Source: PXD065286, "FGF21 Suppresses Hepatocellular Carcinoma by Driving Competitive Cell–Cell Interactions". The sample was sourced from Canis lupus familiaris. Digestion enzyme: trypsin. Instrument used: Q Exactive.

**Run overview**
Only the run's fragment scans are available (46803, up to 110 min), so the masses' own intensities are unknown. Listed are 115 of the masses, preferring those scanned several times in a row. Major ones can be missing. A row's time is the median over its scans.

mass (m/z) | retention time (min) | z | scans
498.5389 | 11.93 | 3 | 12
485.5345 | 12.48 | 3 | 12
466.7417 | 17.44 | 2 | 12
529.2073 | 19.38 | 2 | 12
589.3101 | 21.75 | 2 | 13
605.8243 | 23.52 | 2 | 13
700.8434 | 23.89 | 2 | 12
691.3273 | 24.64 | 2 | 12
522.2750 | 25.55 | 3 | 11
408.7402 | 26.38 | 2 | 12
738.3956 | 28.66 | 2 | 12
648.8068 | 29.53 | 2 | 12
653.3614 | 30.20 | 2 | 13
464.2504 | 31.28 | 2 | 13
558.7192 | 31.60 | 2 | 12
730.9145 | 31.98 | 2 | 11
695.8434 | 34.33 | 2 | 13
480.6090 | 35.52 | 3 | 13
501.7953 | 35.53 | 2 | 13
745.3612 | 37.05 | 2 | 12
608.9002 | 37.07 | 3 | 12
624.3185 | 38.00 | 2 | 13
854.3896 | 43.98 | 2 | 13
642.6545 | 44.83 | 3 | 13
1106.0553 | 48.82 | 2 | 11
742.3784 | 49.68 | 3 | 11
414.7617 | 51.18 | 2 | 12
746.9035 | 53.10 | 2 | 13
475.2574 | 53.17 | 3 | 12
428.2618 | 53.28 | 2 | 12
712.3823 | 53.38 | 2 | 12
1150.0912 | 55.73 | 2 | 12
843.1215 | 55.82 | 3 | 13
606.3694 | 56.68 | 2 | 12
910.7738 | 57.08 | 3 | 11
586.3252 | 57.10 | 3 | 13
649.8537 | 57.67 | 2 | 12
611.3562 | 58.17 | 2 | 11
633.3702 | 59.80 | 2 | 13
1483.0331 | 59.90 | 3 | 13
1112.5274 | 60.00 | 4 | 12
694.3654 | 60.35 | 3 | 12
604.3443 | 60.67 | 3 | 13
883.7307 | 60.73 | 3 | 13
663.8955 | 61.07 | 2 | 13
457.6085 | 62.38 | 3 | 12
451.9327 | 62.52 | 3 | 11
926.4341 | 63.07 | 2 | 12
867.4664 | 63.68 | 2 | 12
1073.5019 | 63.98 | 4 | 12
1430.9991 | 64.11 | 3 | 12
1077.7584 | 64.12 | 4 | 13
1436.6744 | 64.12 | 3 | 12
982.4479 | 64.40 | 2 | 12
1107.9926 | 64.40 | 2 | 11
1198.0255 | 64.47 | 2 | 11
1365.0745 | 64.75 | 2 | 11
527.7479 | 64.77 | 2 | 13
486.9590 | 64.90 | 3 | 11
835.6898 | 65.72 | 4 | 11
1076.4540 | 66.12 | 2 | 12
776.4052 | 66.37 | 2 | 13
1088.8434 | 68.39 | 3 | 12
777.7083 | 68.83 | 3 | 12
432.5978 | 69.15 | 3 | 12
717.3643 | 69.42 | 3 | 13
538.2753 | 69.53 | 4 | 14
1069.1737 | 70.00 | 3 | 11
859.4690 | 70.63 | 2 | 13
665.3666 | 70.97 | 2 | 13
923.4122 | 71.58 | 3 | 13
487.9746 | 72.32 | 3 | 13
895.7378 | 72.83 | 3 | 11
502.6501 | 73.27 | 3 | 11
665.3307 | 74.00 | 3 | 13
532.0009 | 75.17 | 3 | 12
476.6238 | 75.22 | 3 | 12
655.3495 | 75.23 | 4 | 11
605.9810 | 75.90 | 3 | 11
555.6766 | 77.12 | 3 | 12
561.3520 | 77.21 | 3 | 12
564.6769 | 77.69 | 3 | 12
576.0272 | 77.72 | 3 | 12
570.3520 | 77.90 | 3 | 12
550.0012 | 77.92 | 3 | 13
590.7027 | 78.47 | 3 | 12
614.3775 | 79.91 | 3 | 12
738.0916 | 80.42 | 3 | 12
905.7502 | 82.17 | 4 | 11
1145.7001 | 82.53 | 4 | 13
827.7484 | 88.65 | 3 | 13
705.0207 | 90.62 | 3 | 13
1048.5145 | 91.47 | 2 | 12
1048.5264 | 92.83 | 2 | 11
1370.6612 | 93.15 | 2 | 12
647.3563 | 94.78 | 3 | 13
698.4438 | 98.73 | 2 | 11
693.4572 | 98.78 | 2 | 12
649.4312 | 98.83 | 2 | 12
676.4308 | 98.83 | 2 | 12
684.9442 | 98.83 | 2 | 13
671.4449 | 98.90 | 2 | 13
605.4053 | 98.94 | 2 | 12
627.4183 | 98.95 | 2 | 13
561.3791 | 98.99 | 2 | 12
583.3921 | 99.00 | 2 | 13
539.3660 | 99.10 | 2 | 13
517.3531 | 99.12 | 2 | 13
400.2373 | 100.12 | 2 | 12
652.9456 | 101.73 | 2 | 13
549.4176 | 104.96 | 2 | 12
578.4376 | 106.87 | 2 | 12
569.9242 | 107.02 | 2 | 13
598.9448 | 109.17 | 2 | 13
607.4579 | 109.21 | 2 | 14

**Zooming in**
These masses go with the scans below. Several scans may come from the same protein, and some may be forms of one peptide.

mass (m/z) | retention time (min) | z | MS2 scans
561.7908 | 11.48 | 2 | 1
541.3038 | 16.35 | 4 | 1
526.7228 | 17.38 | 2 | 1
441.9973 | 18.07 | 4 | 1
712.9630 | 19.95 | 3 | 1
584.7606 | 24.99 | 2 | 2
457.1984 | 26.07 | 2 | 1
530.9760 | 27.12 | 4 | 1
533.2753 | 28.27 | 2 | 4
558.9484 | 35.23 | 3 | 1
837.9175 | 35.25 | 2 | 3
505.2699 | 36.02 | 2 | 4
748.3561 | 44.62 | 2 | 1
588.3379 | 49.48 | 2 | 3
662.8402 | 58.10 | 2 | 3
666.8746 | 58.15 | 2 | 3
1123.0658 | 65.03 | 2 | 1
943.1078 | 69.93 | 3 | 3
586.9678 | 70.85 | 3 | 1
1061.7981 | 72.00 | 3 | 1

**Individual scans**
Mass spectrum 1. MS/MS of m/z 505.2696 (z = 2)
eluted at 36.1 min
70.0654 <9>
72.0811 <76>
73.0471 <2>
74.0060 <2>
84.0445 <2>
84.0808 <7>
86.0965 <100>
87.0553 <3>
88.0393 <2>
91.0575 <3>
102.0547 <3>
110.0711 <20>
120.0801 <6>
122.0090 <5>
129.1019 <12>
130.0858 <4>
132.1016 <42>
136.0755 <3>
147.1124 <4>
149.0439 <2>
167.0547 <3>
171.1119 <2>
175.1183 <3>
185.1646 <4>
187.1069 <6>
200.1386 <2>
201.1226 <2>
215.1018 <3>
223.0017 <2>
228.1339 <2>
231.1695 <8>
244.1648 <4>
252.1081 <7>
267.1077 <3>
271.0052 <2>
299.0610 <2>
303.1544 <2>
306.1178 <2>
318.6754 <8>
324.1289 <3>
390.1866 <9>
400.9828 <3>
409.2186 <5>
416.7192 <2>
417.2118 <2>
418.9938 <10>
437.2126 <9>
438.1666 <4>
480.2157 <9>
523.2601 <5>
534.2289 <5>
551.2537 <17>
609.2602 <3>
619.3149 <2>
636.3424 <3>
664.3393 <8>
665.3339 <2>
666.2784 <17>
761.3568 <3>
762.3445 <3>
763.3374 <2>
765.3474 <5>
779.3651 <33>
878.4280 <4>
Annotated peaks: -
Best match: no confident match

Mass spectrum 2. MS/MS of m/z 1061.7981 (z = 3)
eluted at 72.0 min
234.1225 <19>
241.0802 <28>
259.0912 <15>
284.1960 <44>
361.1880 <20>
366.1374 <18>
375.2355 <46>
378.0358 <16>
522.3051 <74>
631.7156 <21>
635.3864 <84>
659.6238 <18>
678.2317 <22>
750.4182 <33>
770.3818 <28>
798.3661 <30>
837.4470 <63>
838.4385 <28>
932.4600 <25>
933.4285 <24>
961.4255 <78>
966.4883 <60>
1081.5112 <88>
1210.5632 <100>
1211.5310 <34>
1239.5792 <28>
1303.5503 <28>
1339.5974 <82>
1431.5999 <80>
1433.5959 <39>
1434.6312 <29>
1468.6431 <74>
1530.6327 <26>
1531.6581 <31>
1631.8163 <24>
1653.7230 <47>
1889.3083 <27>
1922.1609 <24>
Annotated peaks:
241.08  int(EE-H2O)
259.09  int(EE)
284.20  b3+
375.24  y3+
522.31  y4+
635.39  y5+
750.42  y6+
798.37  b7+
837.45  y7+
933.43  a8+
961.43  b8+
966.49  y8+
1081.51  y9+
1210.56  y10+
1339.60  y11+
1431.60  b12+
1468.64  y12+
1653.72  y14+
Best match: ALVLDC[+45.9877]HYPEDEVGQEEEDESDIFSIR
How sure: very likely, 90%

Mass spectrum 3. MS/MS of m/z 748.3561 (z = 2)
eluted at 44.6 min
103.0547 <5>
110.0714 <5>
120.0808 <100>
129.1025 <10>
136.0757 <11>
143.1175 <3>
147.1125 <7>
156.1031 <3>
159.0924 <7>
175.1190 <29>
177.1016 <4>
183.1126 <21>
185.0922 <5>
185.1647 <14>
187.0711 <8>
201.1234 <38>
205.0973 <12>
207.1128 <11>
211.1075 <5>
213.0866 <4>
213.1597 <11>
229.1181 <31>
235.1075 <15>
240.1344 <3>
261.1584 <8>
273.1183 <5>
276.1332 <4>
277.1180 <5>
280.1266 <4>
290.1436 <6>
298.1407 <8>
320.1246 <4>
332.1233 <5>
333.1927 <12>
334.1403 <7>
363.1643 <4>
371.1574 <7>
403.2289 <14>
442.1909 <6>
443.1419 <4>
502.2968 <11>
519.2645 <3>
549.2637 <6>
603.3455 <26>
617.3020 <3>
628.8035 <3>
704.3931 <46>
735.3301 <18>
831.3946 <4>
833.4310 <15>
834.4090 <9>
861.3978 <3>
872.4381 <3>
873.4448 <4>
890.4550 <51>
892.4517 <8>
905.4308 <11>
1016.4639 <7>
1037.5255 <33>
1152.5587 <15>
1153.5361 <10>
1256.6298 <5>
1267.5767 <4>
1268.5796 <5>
Annotated peaks:
120.08  imm. F
129.10  y1-H2O+
147.11  y1+
159.09  imm. W
201.12  a2+
211.11  b2-H2O+
229.12  b2+
298.14  b3-H2O+
333.19  y2+
363.16  int(SFQ)
549.26  y4+
735.33  y6+
834.41  y7+
905.43  y8+
1016.46  b10-H2O+
1267.58  y11+
1268.58  y11+ 13C
Best match: EVSFQAVGESEWK
How sure: near certain, 99%

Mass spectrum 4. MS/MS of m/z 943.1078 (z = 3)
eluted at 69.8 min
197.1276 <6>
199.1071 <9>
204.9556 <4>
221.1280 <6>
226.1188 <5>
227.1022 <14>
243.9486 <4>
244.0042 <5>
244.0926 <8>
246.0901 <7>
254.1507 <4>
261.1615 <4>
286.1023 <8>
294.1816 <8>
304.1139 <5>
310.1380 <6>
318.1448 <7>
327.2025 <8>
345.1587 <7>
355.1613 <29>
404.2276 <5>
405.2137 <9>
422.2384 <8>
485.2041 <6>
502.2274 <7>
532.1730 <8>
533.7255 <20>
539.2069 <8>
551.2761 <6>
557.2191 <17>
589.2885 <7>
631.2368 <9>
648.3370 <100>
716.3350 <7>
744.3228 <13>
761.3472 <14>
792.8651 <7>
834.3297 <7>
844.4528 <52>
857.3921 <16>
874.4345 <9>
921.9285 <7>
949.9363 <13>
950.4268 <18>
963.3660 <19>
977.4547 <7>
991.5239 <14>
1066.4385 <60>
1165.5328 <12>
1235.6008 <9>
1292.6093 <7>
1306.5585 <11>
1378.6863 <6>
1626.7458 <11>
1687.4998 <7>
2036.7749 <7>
Annotated peaks:
197.13  int(PV)
199.11  int(PT)
227.10  int(PE)
244.09  int(NE)
246.09  int(MN)
286.10  b3-H2O+
294.18  y2+
304.11  b3+
327.20  int(NVL)
345.16  int(MNV)
355.16  int(PEQ)
404.23  y3-H2O+
405.21  y3-NH3+
422.24  y3+
502.23  int(PEQF)
532.17  b5-NH3+
551.28  y4+
557.22  int(PTEGGD)
631.24  b6-NH3+
648.34  y5+
744.32  b7-NH3+
761.35  b7+
844.45  y7+
857.39  b8-NH3+
874.43  b8+
977.45  y17++
991.52  y8+
1626.75  y14+
Best match: SSEMNVLIPTEGGDYNEFPVPEQFK
How sure: very likely, 90%

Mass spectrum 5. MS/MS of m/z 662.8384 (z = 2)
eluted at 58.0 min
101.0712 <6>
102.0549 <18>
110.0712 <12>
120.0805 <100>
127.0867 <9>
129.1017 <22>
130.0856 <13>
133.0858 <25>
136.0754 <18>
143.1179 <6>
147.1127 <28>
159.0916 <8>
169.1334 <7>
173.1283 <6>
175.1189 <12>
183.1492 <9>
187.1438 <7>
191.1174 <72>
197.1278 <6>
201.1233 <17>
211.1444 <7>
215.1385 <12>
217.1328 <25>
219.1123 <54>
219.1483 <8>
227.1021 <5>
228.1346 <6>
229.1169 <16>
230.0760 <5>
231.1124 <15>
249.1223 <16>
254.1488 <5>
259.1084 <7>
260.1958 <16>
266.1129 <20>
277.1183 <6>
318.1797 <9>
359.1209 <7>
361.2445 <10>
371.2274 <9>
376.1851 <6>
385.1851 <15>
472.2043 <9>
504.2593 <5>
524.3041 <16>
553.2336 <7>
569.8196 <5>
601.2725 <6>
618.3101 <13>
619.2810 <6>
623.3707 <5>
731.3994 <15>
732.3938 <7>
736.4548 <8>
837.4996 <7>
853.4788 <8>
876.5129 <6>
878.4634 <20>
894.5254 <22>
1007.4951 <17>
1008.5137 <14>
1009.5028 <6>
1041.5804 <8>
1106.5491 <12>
Annotated peaks:
102.05  imm. E
120.08  imm. F
129.10  y1-H2O+
130.09  y1-NH3+
147.11  y1+
191.12  a2+
201.12  int(VE-CO)
219.11  b2+
228.13  int(LN)
229.12  int(VE)
230.08  int(ND)
249.12  int(EF-CO)
259.11  int(EF-H2O)
260.20  y2+
277.12  int(EF)
318.18  b3+
359.12  int(NDE)
371.23  y3-H2O+
376.19  int(FVE)
472.20  int(LNDE)
504.26  y4+
601.27  y5-NH3+
618.31  y5+
731.40  y6+
878.46  y7+
1007.50  y8+
Best match: AFVEFLNDEIK
How sure: very likely, 90%
Looks chimeric with: EGPFGTLVYTIK (2+, m/z 662.86): y3+ 361.24, y4+ 524.30, y5+ 623.37, y6+ 736.45, y8+ 894.53

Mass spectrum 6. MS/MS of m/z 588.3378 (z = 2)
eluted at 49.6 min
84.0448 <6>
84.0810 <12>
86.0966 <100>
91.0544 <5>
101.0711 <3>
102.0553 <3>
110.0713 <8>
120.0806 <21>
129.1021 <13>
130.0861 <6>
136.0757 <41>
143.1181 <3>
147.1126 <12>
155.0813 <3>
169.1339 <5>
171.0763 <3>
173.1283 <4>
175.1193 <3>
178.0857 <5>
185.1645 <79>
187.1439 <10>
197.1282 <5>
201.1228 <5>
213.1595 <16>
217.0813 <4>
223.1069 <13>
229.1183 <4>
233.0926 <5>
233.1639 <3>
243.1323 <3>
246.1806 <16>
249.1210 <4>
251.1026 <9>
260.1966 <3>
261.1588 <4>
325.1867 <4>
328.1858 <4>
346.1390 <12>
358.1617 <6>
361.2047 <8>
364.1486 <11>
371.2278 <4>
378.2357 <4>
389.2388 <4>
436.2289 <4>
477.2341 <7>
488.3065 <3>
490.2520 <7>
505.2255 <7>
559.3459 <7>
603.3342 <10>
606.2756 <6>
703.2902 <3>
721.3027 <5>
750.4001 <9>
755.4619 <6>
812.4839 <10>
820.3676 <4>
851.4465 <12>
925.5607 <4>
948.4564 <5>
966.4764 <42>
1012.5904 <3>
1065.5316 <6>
Annotated peaks:
84.04  imm. E-H2O
84.08  imm. K-NH3
86.10  imm. L/I
102.06  imm. E
129.10  y1-H2O+
130.09  y1-NH3+
136.08  imm. Y
147.11  y1+
223.11  a2+
233.09  b2-H2O+
251.10  b2+
260.20  y2+
325.19  int(GPVA)
371.23  y3-H2O+
378.24  y7++
389.24  y3+
488.31  y4+
559.35  y5+
755.46  y7+
812.48  y8+
925.56  y9+
1012.59  y10+
Best match: YSLGPVAVELK
How sure: near certain, 99%

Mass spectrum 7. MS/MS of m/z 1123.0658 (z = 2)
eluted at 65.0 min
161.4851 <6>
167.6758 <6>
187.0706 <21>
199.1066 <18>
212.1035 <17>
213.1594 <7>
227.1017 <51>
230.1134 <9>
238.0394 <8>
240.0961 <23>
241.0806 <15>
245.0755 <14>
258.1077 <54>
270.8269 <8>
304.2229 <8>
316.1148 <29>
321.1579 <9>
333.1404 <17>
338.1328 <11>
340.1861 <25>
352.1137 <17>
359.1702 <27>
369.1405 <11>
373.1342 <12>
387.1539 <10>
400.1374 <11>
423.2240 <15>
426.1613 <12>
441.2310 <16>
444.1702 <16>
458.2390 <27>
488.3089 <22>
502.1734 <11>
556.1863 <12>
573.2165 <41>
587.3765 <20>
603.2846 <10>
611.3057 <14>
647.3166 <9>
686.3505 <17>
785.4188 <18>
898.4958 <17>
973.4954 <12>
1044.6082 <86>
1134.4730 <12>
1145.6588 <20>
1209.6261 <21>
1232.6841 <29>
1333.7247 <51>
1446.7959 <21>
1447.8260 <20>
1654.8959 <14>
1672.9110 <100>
Annotated peaks:
187.07  b2+
199.11  int(TP)
212.10  int(PN)
213.16  int(VI)
227.10  int(EP)
230.11  int(EQ-CO)
240.10  int(EQ-H2O)
245.08  int(DE)
258.11  int(EQ)
316.11  b3+
340.19  int(PEL)
359.17  int(PNF)
373.13  int(DEQ)
426.16  b4-H2O+
441.23  int(PELT)
444.17  b4+
458.24  int(PNFV)
488.31  y4+
502.17  int(DEQE)
556.19  b5-NH3+
573.22  b5+
587.38  y5+
686.35  int(PNFVVE)
1044.61  y9+
1145.66  y10+
1232.68  y11+
1333.72  y12+
1446.80  y13+
1654.90  y15-H2O+
1672.91  y15+
Best match: ADEQEPELTSTPNFVVEVIK
How sure: near certain, 99%

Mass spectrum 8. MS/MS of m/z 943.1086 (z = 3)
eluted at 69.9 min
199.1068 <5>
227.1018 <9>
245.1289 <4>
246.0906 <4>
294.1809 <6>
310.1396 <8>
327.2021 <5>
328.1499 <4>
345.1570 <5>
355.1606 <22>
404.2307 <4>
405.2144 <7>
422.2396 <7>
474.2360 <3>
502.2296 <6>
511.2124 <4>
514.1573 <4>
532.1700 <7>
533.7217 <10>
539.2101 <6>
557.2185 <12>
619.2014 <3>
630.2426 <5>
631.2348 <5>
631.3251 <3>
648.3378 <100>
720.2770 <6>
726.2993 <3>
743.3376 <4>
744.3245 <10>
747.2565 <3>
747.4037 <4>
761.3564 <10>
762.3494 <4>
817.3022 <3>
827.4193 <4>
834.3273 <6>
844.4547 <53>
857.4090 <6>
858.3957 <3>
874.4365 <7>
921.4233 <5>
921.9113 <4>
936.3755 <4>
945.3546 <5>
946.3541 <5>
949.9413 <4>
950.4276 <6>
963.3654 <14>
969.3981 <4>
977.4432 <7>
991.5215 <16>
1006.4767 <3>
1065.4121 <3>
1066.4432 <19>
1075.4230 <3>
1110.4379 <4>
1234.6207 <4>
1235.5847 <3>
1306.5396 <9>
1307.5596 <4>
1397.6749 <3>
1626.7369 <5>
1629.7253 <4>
The same precursor as scan 4 and at about the same time. Shared peaks include scan 4's b8+, y2+, y3+, y5+, y7+, y8+, y14+ and y17++.
Annotated peaks:
199.11  int(PT)
227.10  int(PE)
245.13  int(FP)
246.09  int(MN)
294.18  y2+
310.14  int(PTE-H2O)
327.20  int(NVL)
328.15  int(PTE)
345.16  int(MNV)
355.16  int(PEQ)
404.23  y3-H2O+
405.21  y3-NH3+
422.24  y3+
502.23  int(PEQF)
532.17  b5-NH3+
557.22  int(PTEGGD)
630.24  b6-H2O+
631.23  b6-NH3+
648.34  y5+
743.34  b7-H2O+
744.32  b7-NH3+
747.40  y6+
761.36  b7+
827.42  y7-NH3+
844.45  y7+
857.41  b8-NH3+
874.44  b8+
977.44  y17++
991.52  y8+
1234.62  y10+
1397.67  y11+
1626.74  y14+
Best match: SSEMNVLIPTEGGDYNEFPVPEQFK
How sure: very likely, 90%

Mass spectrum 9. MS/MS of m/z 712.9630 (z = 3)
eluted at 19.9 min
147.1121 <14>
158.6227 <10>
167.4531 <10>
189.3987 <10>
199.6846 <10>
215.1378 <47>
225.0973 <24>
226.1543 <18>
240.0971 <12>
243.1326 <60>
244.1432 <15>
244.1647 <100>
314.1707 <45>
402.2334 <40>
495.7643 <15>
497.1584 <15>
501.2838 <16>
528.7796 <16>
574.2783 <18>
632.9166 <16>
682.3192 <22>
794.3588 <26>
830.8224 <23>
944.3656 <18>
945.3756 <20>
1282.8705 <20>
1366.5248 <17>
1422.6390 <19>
Annotated peaks:
147.11  y1+
215.14  a2+
225.10  int(SH)
226.15  y2-H2O+
243.13  b2+
244.16  y2+
314.17  b3+
402.23  y4+
574.28  y6+
794.36  y8+
Best match: LEAVSHASDM[+15.9949]HC[+45.9877]GYGDSAPK
How sure: very likely, 90%

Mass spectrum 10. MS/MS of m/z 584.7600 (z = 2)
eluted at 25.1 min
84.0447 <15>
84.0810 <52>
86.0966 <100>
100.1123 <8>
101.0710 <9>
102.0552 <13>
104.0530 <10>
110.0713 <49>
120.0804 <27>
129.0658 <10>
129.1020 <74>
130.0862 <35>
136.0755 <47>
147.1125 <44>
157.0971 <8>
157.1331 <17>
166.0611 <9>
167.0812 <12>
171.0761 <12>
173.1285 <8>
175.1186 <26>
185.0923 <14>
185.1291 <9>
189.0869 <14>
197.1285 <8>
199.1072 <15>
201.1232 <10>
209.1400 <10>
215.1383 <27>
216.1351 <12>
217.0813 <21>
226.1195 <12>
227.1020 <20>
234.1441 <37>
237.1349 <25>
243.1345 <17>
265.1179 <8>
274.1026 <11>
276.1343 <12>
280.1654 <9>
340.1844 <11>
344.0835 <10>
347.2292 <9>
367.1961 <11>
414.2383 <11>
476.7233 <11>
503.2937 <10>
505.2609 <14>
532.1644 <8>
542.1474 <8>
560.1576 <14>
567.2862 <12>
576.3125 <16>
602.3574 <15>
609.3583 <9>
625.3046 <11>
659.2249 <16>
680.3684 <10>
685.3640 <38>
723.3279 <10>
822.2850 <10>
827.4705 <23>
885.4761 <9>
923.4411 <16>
Annotated peaks:
84.08  imm. K-NH3
86.10  imm. L/I
110.07  imm. H
129.10  y1-H2O+
130.09  y1-NH3+
136.08  imm. Y
147.11  y1+
189.09  a2+
216.14  y2-H2O+
217.08  b2+
234.14  y2+
274.10  b3+
344.08  int(GC[+45.9877]H)
347.23  y3+
476.72  y8++
532.16  a5+
542.15  b5-H2O+
560.16  b5+
609.36  y5+
659.22  b6+
822.29  b7+
Best match: TDGC[+45.9877]HVYLSK
How sure: very likely, 90%

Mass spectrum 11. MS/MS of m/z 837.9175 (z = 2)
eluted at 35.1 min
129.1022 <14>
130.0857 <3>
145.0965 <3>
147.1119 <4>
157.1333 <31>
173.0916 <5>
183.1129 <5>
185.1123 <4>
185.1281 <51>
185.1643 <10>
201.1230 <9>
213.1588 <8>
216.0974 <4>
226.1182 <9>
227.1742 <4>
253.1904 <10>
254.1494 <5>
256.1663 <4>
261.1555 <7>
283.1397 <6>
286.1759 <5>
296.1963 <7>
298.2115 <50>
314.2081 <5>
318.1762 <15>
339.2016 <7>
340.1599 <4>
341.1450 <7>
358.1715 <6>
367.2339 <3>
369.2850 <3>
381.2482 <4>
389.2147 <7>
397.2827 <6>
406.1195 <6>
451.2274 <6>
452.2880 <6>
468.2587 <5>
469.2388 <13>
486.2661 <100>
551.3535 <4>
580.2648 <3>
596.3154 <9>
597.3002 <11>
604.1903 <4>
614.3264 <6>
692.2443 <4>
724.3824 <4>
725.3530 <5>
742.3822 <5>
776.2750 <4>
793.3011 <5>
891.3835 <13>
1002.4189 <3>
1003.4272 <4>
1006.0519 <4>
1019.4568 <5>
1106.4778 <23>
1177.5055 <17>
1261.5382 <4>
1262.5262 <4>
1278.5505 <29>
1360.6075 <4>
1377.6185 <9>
Annotated peaks:
129.10  y1-H2O+
130.09  y1-NH3+
145.10  int(TA-CO)
147.11  y1+
157.13  a2+
173.09  int(TA)
183.11  int(VT-H2O)
185.13  b2+
185.16  int(LV-CO)
201.12  int(VT)
213.16  int(LV)
216.10  int(SQ)
226.12  int(QP)
227.17  int(LL)
261.16  y2+
296.20  int(LVT-H2O)
298.21  b3+
314.21  int(LVT)
318.18  y3+
340.16  int(PAGN)
369.29  a4+
389.21  y4+
397.28  b4+
406.12  int(QC[+45.9877]Q)
469.24  y5-NH3+
486.27  y5+
551.35  b6-H2O+
597.30  y6-NH3+
614.33  y6+
725.35  y7-NH3+
742.38  y7+
891.38  y8+
1002.42  y9-NH3+
1106.48  y10+
1177.51  y11+
1261.54  y12-NH3+
1278.55  y12+
1360.61  y13-NH3+
1377.62  y13+
Best match: ALLVTASQC[+45.9877]QQPAGNK
How sure: very likely, 90%

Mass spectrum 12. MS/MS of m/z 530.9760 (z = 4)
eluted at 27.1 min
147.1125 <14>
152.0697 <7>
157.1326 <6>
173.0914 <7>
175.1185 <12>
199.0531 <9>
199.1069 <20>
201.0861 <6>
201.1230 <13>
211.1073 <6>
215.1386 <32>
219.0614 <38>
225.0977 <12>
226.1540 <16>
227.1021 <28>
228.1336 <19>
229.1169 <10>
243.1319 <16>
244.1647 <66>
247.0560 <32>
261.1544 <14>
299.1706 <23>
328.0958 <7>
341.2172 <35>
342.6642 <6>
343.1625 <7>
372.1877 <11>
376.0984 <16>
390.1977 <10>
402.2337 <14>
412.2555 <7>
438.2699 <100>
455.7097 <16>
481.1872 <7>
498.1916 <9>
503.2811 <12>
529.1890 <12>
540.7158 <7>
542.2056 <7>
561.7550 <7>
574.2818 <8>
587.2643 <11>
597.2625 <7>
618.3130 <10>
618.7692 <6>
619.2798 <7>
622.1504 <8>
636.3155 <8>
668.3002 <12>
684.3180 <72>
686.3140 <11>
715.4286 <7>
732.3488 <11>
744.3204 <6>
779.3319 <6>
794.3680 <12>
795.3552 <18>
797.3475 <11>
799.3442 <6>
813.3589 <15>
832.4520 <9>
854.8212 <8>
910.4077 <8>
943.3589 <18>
Relative to scan 9, the neutral mass is about 15.99 Da lighter. Shared peaks include that scan's b2+, y1+, y2+, y4+, y6+ and y8+.
Annotated peaks:
147.11  y1+
215.14  a2+
226.15  y2-H2O+
243.13  b2+
244.16  y2+
402.23  y4+
455.71  b9++
540.72  y10++
574.28  y6+
794.37  y8+
854.82  y16++
943.36  y9+
Best match: LEAVSHASDMHC[+45.9877]GYGDSAPK
How sure: very likely, 90%
Looks chimeric with: VQALEEANNDLENK (3+, m/z 529.59): b2+ 228.13, y2+ 261.15, b3+ 299.17, y3+ 390.20, b4+ 412.26, y4+ 503.28, y6+ 732.35

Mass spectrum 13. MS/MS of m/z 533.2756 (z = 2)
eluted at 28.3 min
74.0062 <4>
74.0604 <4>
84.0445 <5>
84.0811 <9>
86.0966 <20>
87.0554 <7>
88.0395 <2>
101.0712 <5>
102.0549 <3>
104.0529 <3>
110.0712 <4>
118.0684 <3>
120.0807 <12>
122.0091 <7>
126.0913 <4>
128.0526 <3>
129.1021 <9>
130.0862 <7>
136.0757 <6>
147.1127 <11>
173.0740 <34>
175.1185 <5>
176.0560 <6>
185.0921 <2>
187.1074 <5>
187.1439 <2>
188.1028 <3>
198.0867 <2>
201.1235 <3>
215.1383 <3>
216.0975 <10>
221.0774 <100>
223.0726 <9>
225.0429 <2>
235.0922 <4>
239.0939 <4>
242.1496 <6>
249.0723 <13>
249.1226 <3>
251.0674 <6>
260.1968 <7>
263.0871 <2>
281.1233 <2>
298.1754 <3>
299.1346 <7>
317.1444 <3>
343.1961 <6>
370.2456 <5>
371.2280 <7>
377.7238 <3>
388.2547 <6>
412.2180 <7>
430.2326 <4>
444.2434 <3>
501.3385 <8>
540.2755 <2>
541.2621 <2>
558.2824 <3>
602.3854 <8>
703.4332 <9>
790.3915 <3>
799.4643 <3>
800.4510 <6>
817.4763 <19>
Annotated peaks:
74.06  imm. T
84.04  imm. Q-NH3
84.08  imm. K-NH3
86.10  imm. L/I
87.06  imm. N
101.07  imm. Q
122.01  a1+
129.10  y1-H2O+
130.09  y1-NH3+
147.11  y1+
187.14  int(TL-CO)
188.10  int(NT-CO)
198.09  int(NT-H2O)
215.14  int(TL)
216.10  int(NT)
221.08  a2+
242.15  int(LQ)
249.07  b2+
260.20  y2+
299.13  int(NTT-H2O)
317.14  int(NTT)
343.20  int(TLQ)
370.25  y3-H2O+
371.23  y3-NH3+
388.25  y3+
444.24  int(TTLQ)
501.34  y4+
602.39  y5+
703.43  y6+
799.46  y7-H2O+
800.45  y7-NH3+
817.48  y7+
Best match: C[+45.9877]VNTTLQIK
How sure: very likely, 90%

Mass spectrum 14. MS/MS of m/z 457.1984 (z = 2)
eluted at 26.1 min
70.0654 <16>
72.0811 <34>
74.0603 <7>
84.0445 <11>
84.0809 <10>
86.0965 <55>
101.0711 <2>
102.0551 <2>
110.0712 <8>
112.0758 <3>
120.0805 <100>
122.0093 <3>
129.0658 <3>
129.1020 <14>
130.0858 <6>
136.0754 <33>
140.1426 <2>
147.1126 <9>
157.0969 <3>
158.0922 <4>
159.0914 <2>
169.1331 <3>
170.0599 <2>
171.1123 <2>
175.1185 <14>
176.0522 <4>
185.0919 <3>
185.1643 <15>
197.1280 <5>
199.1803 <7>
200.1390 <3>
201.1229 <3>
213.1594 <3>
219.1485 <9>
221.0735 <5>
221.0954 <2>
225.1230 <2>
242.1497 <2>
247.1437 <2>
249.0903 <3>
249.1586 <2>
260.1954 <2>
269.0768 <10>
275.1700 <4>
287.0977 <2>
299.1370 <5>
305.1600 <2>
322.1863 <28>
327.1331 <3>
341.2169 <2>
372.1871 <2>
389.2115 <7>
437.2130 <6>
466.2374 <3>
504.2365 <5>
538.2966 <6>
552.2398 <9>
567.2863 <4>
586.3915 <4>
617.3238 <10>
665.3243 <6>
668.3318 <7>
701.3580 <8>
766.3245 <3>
Annotated peaks:
84.08  imm. K-NH3
86.10  imm. L/I
120.08  imm. F
129.10  y1-H2O+
130.09  y1-NH3+
147.11  y1+
200.14  y2-H2O+
201.12  y2-NH3+
269.08  a2+
275.17  y3+
287.10  int(DNG)
372.19  y4-NH3+
389.21  y4+
504.24  y5+
617.32  y6+
766.32  y7+
Best match: FC[+45.9877]LDNGAK
How sure: very likely, 90%

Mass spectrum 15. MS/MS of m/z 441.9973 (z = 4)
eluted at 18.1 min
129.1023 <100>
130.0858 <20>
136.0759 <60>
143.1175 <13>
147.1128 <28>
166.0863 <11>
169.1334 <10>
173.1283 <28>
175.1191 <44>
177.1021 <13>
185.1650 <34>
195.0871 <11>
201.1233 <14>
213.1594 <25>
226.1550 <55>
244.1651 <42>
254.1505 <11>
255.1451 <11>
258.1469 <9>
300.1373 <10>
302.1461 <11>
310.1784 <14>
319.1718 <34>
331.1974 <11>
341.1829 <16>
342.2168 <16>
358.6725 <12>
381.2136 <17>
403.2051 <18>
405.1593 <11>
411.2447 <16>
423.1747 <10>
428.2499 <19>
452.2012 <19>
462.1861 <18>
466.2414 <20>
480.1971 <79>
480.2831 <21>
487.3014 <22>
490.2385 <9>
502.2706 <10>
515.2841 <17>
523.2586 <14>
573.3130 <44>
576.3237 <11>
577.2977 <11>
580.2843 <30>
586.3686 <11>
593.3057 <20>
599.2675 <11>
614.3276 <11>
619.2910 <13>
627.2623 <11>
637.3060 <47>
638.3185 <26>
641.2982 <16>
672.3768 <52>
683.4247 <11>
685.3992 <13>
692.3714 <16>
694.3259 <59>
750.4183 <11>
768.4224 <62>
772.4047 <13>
Annotated peaks:
129.10  y1-H2O+
130.09  y1-NH3+
147.11  y1+
226.16  y2-H2O+
244.17  y2+
258.15  y5++
331.20  y3+
428.25  y4+
515.28  y5+
576.32  b12++
614.33  b6+
750.42  y8-H2O+
768.42  y8+
772.40  b8+
Best match: SGPKPFSAPKPGVSPSPK
How sure: near certain, 99%

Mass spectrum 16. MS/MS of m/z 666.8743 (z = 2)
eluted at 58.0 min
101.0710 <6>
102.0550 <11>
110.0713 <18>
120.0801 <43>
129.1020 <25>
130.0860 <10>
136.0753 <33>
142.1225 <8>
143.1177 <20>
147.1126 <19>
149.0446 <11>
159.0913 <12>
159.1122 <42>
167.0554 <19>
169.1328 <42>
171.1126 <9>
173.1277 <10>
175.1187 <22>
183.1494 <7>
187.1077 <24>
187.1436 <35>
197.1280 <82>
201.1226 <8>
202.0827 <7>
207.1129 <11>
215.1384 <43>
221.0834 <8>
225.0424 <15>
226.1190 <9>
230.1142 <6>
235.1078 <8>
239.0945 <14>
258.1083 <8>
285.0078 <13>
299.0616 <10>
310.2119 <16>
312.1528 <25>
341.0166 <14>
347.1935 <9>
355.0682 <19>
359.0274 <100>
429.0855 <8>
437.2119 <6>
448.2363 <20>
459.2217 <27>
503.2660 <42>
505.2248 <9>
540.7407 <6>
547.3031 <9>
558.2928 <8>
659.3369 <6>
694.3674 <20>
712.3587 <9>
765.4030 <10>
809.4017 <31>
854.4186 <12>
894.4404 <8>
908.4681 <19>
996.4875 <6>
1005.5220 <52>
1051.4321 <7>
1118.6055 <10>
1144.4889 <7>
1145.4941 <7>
Annotated peaks:
102.06  imm. E
120.08  imm. F
129.10  y1-H2O+
130.09  y1-NH3+
147.11  y1+
187.14  a2+
197.13  b2-H2O+
215.14  b2+
310.21  b3-H2O+
312.15  int(PVD)
347.19  y3+
448.24  y4+
459.22  int(PVDF)
503.27  y9++
547.30  y5+
558.29  int(PVDFV)
659.34  int(PVDFVT)
694.37  y6+
809.40  y7+
908.47  y8+
1005.52  y9+
1118.61  y10+
Best match: ITLPVDFVTAEK
How sure: near certain, 99%

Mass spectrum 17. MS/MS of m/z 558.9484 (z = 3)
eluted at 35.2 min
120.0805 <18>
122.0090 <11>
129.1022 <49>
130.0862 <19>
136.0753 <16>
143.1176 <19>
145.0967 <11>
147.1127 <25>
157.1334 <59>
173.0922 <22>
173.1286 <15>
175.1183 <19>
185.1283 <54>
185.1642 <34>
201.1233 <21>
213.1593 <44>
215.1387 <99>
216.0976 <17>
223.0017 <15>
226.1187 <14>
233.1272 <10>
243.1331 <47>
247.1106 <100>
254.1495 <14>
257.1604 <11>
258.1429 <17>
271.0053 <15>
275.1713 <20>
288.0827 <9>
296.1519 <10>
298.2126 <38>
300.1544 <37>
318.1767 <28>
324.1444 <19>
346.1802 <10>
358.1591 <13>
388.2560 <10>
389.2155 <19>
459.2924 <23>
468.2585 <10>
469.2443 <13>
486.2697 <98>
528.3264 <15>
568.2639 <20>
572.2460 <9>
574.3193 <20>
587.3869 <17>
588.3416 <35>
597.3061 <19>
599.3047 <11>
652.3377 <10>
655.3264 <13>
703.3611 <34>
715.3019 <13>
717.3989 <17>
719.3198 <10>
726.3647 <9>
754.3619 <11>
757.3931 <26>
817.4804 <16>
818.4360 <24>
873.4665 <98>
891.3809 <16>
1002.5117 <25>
The same neutral mass as scan 11, in a different charge state and at about the same time. The peaks in common include scan 11's b2+, b3+, y1+, y3+, y4+, y5+ and y8+.
Annotated peaks:
129.10  y1-H2O+
130.09  y1-NH3+
147.11  y1+
157.13  a2+
185.13  b2+
226.12  int(PAG)
298.21  b3+
318.18  y3+
389.22  y4+
469.24  y5-NH3+
486.27  y5+
891.38  y8+
Best match: ALLVTASQC[+45.9877]QQPAGNK
How sure: very likely, 90%
Looks chimeric with: LEGLEDALQK (2+, m/z 558.30): b2+ 243.13, y2+ 275.17, b3+ 300.15, y3+ 388.26, y4+ 459.29, y5+ 574.32, y6+ 703.36, y8+ 873.47, y9+ 1002.51

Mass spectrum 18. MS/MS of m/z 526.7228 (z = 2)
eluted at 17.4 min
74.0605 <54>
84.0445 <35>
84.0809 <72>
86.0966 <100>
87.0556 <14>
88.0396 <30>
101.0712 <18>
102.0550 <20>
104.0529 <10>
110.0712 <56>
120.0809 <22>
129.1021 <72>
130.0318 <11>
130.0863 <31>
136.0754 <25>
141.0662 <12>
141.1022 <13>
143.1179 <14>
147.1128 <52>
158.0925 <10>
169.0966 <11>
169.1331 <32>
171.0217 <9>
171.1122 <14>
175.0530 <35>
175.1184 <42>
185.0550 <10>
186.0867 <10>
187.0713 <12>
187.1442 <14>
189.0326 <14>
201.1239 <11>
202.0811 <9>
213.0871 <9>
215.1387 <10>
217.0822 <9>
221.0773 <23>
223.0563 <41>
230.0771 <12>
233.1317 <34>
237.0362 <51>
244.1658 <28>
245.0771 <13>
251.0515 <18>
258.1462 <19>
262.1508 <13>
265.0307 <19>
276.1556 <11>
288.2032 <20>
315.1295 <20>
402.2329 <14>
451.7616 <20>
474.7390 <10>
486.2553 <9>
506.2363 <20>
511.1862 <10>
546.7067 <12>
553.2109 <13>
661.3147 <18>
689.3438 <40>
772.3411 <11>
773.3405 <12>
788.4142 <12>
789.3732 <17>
Annotated peaks:
84.04  imm. E-H2O
84.08  imm. K-NH3
88.04  a1+
101.07  imm. Q
102.06  imm. E
129.10  y1-H2O+
130.09  y1-NH3+
147.11  y1+
237.04  a2+
258.15  y2-H2O+
265.03  b2+
276.16  y2+
486.26  y4-H2O+
689.34  y6+
788.41  y7+
Best match: DC[+45.9877]VGQEVEK
How sure: very likely, 90%

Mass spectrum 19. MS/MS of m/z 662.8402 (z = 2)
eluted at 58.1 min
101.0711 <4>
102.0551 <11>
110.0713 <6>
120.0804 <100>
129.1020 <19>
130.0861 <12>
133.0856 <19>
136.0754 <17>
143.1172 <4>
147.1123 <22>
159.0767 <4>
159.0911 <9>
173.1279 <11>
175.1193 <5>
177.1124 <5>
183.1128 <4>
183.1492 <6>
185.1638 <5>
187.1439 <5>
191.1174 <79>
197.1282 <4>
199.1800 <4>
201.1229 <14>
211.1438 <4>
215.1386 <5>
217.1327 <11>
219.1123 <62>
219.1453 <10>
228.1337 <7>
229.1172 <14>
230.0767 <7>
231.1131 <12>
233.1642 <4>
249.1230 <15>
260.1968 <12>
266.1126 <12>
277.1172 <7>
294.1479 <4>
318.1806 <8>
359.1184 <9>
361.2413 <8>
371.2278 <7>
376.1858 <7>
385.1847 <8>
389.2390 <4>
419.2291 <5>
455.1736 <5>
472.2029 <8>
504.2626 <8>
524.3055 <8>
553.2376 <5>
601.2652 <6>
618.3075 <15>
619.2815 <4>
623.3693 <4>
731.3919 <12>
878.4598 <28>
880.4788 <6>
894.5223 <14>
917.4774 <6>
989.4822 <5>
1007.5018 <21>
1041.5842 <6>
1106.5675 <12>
The same precursor as scan 5 and at about the same time. The peaks in common include scan 5's b3+, y1+, y2+, y4+, y5+, y6+, y7+ and y8+.
Annotated peaks:
102.06  imm. E
120.08  imm. F
129.10  y1-H2O+
130.09  y1-NH3+
147.11  y1+
191.12  a2+
201.12  int(VE-CO)
219.11  b2+
228.13  int(LN)
229.12  int(VE)
230.08  int(ND)
249.12  int(EF-CO)
260.20  y2+
277.12  int(EF)
318.18  b3+
359.12  int(NDE)
371.23  y3-H2O+
376.19  int(FVE)
389.24  y3+
472.20  int(LNDE)
504.26  y4+
618.31  y5+
731.39  y6+
878.46  y7+
989.48  y8-H2O+
1007.50  y8+
1106.57  y9+
Best match: AFVEFLNDEIK
How sure: near certain, 99%

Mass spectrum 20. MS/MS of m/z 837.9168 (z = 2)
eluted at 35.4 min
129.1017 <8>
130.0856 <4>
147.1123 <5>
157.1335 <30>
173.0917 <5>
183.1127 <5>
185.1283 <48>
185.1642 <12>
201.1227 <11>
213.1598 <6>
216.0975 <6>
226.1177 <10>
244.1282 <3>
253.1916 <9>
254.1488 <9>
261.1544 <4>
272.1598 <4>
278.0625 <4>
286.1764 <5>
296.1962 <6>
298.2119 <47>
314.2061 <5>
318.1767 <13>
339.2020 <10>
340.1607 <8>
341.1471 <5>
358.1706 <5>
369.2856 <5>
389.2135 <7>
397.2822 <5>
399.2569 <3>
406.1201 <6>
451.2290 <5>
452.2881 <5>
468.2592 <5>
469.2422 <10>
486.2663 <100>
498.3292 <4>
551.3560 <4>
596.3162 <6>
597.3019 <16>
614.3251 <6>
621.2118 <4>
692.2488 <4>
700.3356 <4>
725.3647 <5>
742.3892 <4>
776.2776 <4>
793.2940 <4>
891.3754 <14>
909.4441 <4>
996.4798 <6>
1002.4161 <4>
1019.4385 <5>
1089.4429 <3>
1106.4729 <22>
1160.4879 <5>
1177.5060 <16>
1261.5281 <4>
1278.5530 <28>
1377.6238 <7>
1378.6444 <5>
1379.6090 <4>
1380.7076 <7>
Same precursor as scan 11 and at about the same time. Shared peaks include that scan's y5+, y6+, y7+, y8+, y10+, y11+, y12+ and y13+.
Annotated peaks:
129.10  y1-H2O+
130.09  y1-NH3+
147.11  y1+
157.13  a2+
173.09  int(TA)
183.11  int(VT-H2O)
185.13  b2+
185.16  int(LV-CO)
201.12  int(VT)
213.16  int(LV)
216.10  int(SQ)
226.12  int(QP)
244.13  y2-NH3+
254.15  int(VTA-H2O)
261.15  y2+
272.16  int(VTA)
278.06  int(QC[+45.9877])
296.20  int(LVT-H2O)
298.21  b3+
314.21  int(LVT)
318.18  y3+
340.16  int(PAGN)
369.29  a4+
389.21  y4+
397.28  b4+
406.12  int(QC[+45.9877]Q)
469.24  y5-NH3+
486.27  y5+
498.33  b5+
551.36  b6-H2O+
597.30  y6-NH3+
614.33  y6+
742.39  y7+
891.38  y8+
1002.42  y9-NH3+
1019.44  y9+
1089.44  y10-NH3+
1106.47  y10+
1160.49  y11-NH3+
1177.51  y11+
1261.53  y12-NH3+
1278.55  y12+
1377.62  y13+
Best match: ALLVTASQC[+45.9877]QQPAGNK
How sure: very likely, 90%

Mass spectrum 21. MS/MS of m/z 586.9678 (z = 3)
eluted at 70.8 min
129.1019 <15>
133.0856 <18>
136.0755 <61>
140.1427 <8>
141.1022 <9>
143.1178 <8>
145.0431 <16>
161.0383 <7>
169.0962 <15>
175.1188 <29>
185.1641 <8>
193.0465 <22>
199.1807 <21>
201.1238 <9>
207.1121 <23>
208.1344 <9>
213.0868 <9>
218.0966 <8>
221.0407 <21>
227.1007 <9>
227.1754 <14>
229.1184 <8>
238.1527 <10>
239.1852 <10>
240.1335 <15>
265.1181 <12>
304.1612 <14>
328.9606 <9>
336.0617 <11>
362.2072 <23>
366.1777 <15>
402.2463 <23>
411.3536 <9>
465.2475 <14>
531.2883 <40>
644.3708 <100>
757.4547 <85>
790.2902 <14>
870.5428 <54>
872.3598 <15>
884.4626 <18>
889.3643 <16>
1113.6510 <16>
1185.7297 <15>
Annotated peaks:
141.10  int(PA-CO)
169.10  int(PA)
175.12  y1+
193.05  a2+
199.18  int(IL-CO)
213.09  int(DP)
221.04  b2+
227.18  int(IL)
240.13  int(PAA)
402.25  y3+
531.29  y4+
644.37  y5+
757.45  y6+
790.29  b9+
870.54  y7+
889.36  b10+
1113.65  y10+
Best match: AC[+45.9877]ADPAAGSVILLENLR
How sure: very likely, 90%

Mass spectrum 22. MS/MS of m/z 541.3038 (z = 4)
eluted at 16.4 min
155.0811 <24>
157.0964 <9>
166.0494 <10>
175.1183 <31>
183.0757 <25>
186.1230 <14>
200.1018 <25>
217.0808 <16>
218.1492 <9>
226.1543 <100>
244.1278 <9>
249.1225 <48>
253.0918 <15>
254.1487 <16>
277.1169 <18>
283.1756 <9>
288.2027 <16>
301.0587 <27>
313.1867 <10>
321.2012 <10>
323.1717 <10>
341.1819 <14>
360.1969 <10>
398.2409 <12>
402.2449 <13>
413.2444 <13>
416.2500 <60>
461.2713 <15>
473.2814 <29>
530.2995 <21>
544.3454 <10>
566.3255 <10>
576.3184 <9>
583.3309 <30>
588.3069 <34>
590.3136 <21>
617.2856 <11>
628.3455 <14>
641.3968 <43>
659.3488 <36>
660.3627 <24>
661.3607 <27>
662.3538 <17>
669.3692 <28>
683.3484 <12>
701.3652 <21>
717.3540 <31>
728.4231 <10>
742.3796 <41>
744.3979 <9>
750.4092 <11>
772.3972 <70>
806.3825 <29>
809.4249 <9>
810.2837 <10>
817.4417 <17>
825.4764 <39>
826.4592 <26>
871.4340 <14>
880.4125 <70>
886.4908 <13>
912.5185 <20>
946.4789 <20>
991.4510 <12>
Compared with scan 15, the neutral mass is about 397.23 Da heavier. Recurring here: that scan's b8+ and b12++. Shifted by that mass: scan 15's y1+ to 544.35 (y5+ here), y2+ to 641.40 (y6+ here), y3+ to 728.42 (y7+ here), y4+ to 825.48 (y8+ here), y5+ to 912.52 (y9+ here).
Annotated peaks:
218.15  y2+
244.13  int(GVS)
254.15  int(PGV)
283.18  int(GPK)
313.19  int(SPK)
321.20  y6++
341.18  int(PGVS)
398.24  y4-H2O+
413.24  y8++
416.25  y4+
544.35  y5+
566.33  int(PKPGVS)
576.32  b12++
583.33  y12++
628.35  int(PKPFSA)
641.40  y6+
660.36  b14-H2O++
669.37  b14++
683.35  b7-H2O+
701.37  b7+
728.42  y7+
744.40  a8+
772.40  b8+
825.48  y8+
912.52  y9+
Best match: SGPKPFSAPKPGVSPSPKPTAK
How sure: near certain, 99%
Looks chimeric with: AQYEDIANR (2+, m/z 540.26): y1+ 175.12, b2+ 200.10, y3+ 360.20, y4+ 473.28, y5+ 588.31, y6+ 717.35, y7+ 880.41

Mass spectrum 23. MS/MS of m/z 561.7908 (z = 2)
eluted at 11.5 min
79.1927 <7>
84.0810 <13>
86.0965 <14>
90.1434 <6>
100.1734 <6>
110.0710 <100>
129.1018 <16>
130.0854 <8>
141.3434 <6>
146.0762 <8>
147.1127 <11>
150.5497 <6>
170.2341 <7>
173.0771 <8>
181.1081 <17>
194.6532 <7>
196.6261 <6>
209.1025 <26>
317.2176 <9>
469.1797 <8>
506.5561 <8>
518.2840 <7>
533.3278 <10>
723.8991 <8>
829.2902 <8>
Annotated peaks:
84.08  imm. K-NH3
86.10  imm. L/I
110.07  imm. H
129.10  y1-H2O+
130.09  y1-NH3+
147.11  y1+
181.11  a2+
209.10  b2+
317.22  y3+
469.18  b4+
Best match: HAEMVHTGLK
How sure: likely, 65%
Close rivals: something unlisted, long shot, 35%

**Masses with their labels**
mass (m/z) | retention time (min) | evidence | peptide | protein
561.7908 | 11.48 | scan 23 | HAEMVHTGLK (uncertain) | CAP1, if the peptide is right
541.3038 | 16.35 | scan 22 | SGPKPFSAPKPGVSPSPKPTAK | CAP1
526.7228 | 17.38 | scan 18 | DC[+45.9877]VGQEVEK | PGK1
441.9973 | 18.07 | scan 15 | SGPKPFSAPKPGVSPSPK | CAP1
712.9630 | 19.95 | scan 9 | LEAVSHASDM[+15.9949]HC[+45.9877]GYGDSAPK | CAP1
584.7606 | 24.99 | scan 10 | TDGC[+45.9877]HVYLSK | CAP1
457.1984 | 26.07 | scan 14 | FC[+45.9877]LDNGAK | PGK1
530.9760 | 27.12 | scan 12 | LEAVSHASDMHC[+45.9877]GYGDSAPK | CAP1
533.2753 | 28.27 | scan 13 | C[+45.9877]VNTTLQIK | CAP1
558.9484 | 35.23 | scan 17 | ALLVTASQC[+45.9877]QQPAGNK | CAP1
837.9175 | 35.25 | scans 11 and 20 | ALLVTASQC[+45.9877]QQPAGNK | CAP1
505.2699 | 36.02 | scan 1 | unassigned | -
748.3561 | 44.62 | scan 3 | EVSFQAVGESEWK | C1QBP
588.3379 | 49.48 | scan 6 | YSLGPVAVELK | PGK1
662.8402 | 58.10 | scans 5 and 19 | AFVEFLNDEIK | C1QBP
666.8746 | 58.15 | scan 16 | ITLPVDFVTAEK | PGK1
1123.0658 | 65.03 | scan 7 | ADEQEPELTSTPNFVVEVIK | C1QBP
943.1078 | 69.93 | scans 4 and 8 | SSEMNVLIPTEGGDYNEFPVPEQFK | CAP1
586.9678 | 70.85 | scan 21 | AC[+45.9877]ADPAAGSVILLENLR | PGK1
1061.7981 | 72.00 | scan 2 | ALVLDC[+45.9877]HYPEDEVGQEEEDESDIFSIR | C1QBP

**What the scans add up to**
- Scans 2, 3, 5, 7 and 19: 4 peptides of Complement component 1 Q subcomponent-binding protein, mitochondrial (C1QBP, A0A8I3MHG7). These scans cover residues 240-250, 314-333 and 339-378 of its 440 residues.
- Scans 4, 8, 9, 10, 11, 12, 13, 15, 17, 20 and 22: 7 peptides of Adenylyl cyclase-associated protein (CAP1, A0A8C0YXX5). These scans cover residues 18-37, 85-100, 295-316, 356-364, 413-422 and 434-458 of its 475 residues. Scan 23 may belong here too.
- Scans 6, 14, 16, 18 and 21: 5 peptides of Phosphoglycerate kinase (PGK1, A0A8C0Z0D9). These scans cover residues 49-56, 76-86, 98-123 and 285-296 of its 422 residues.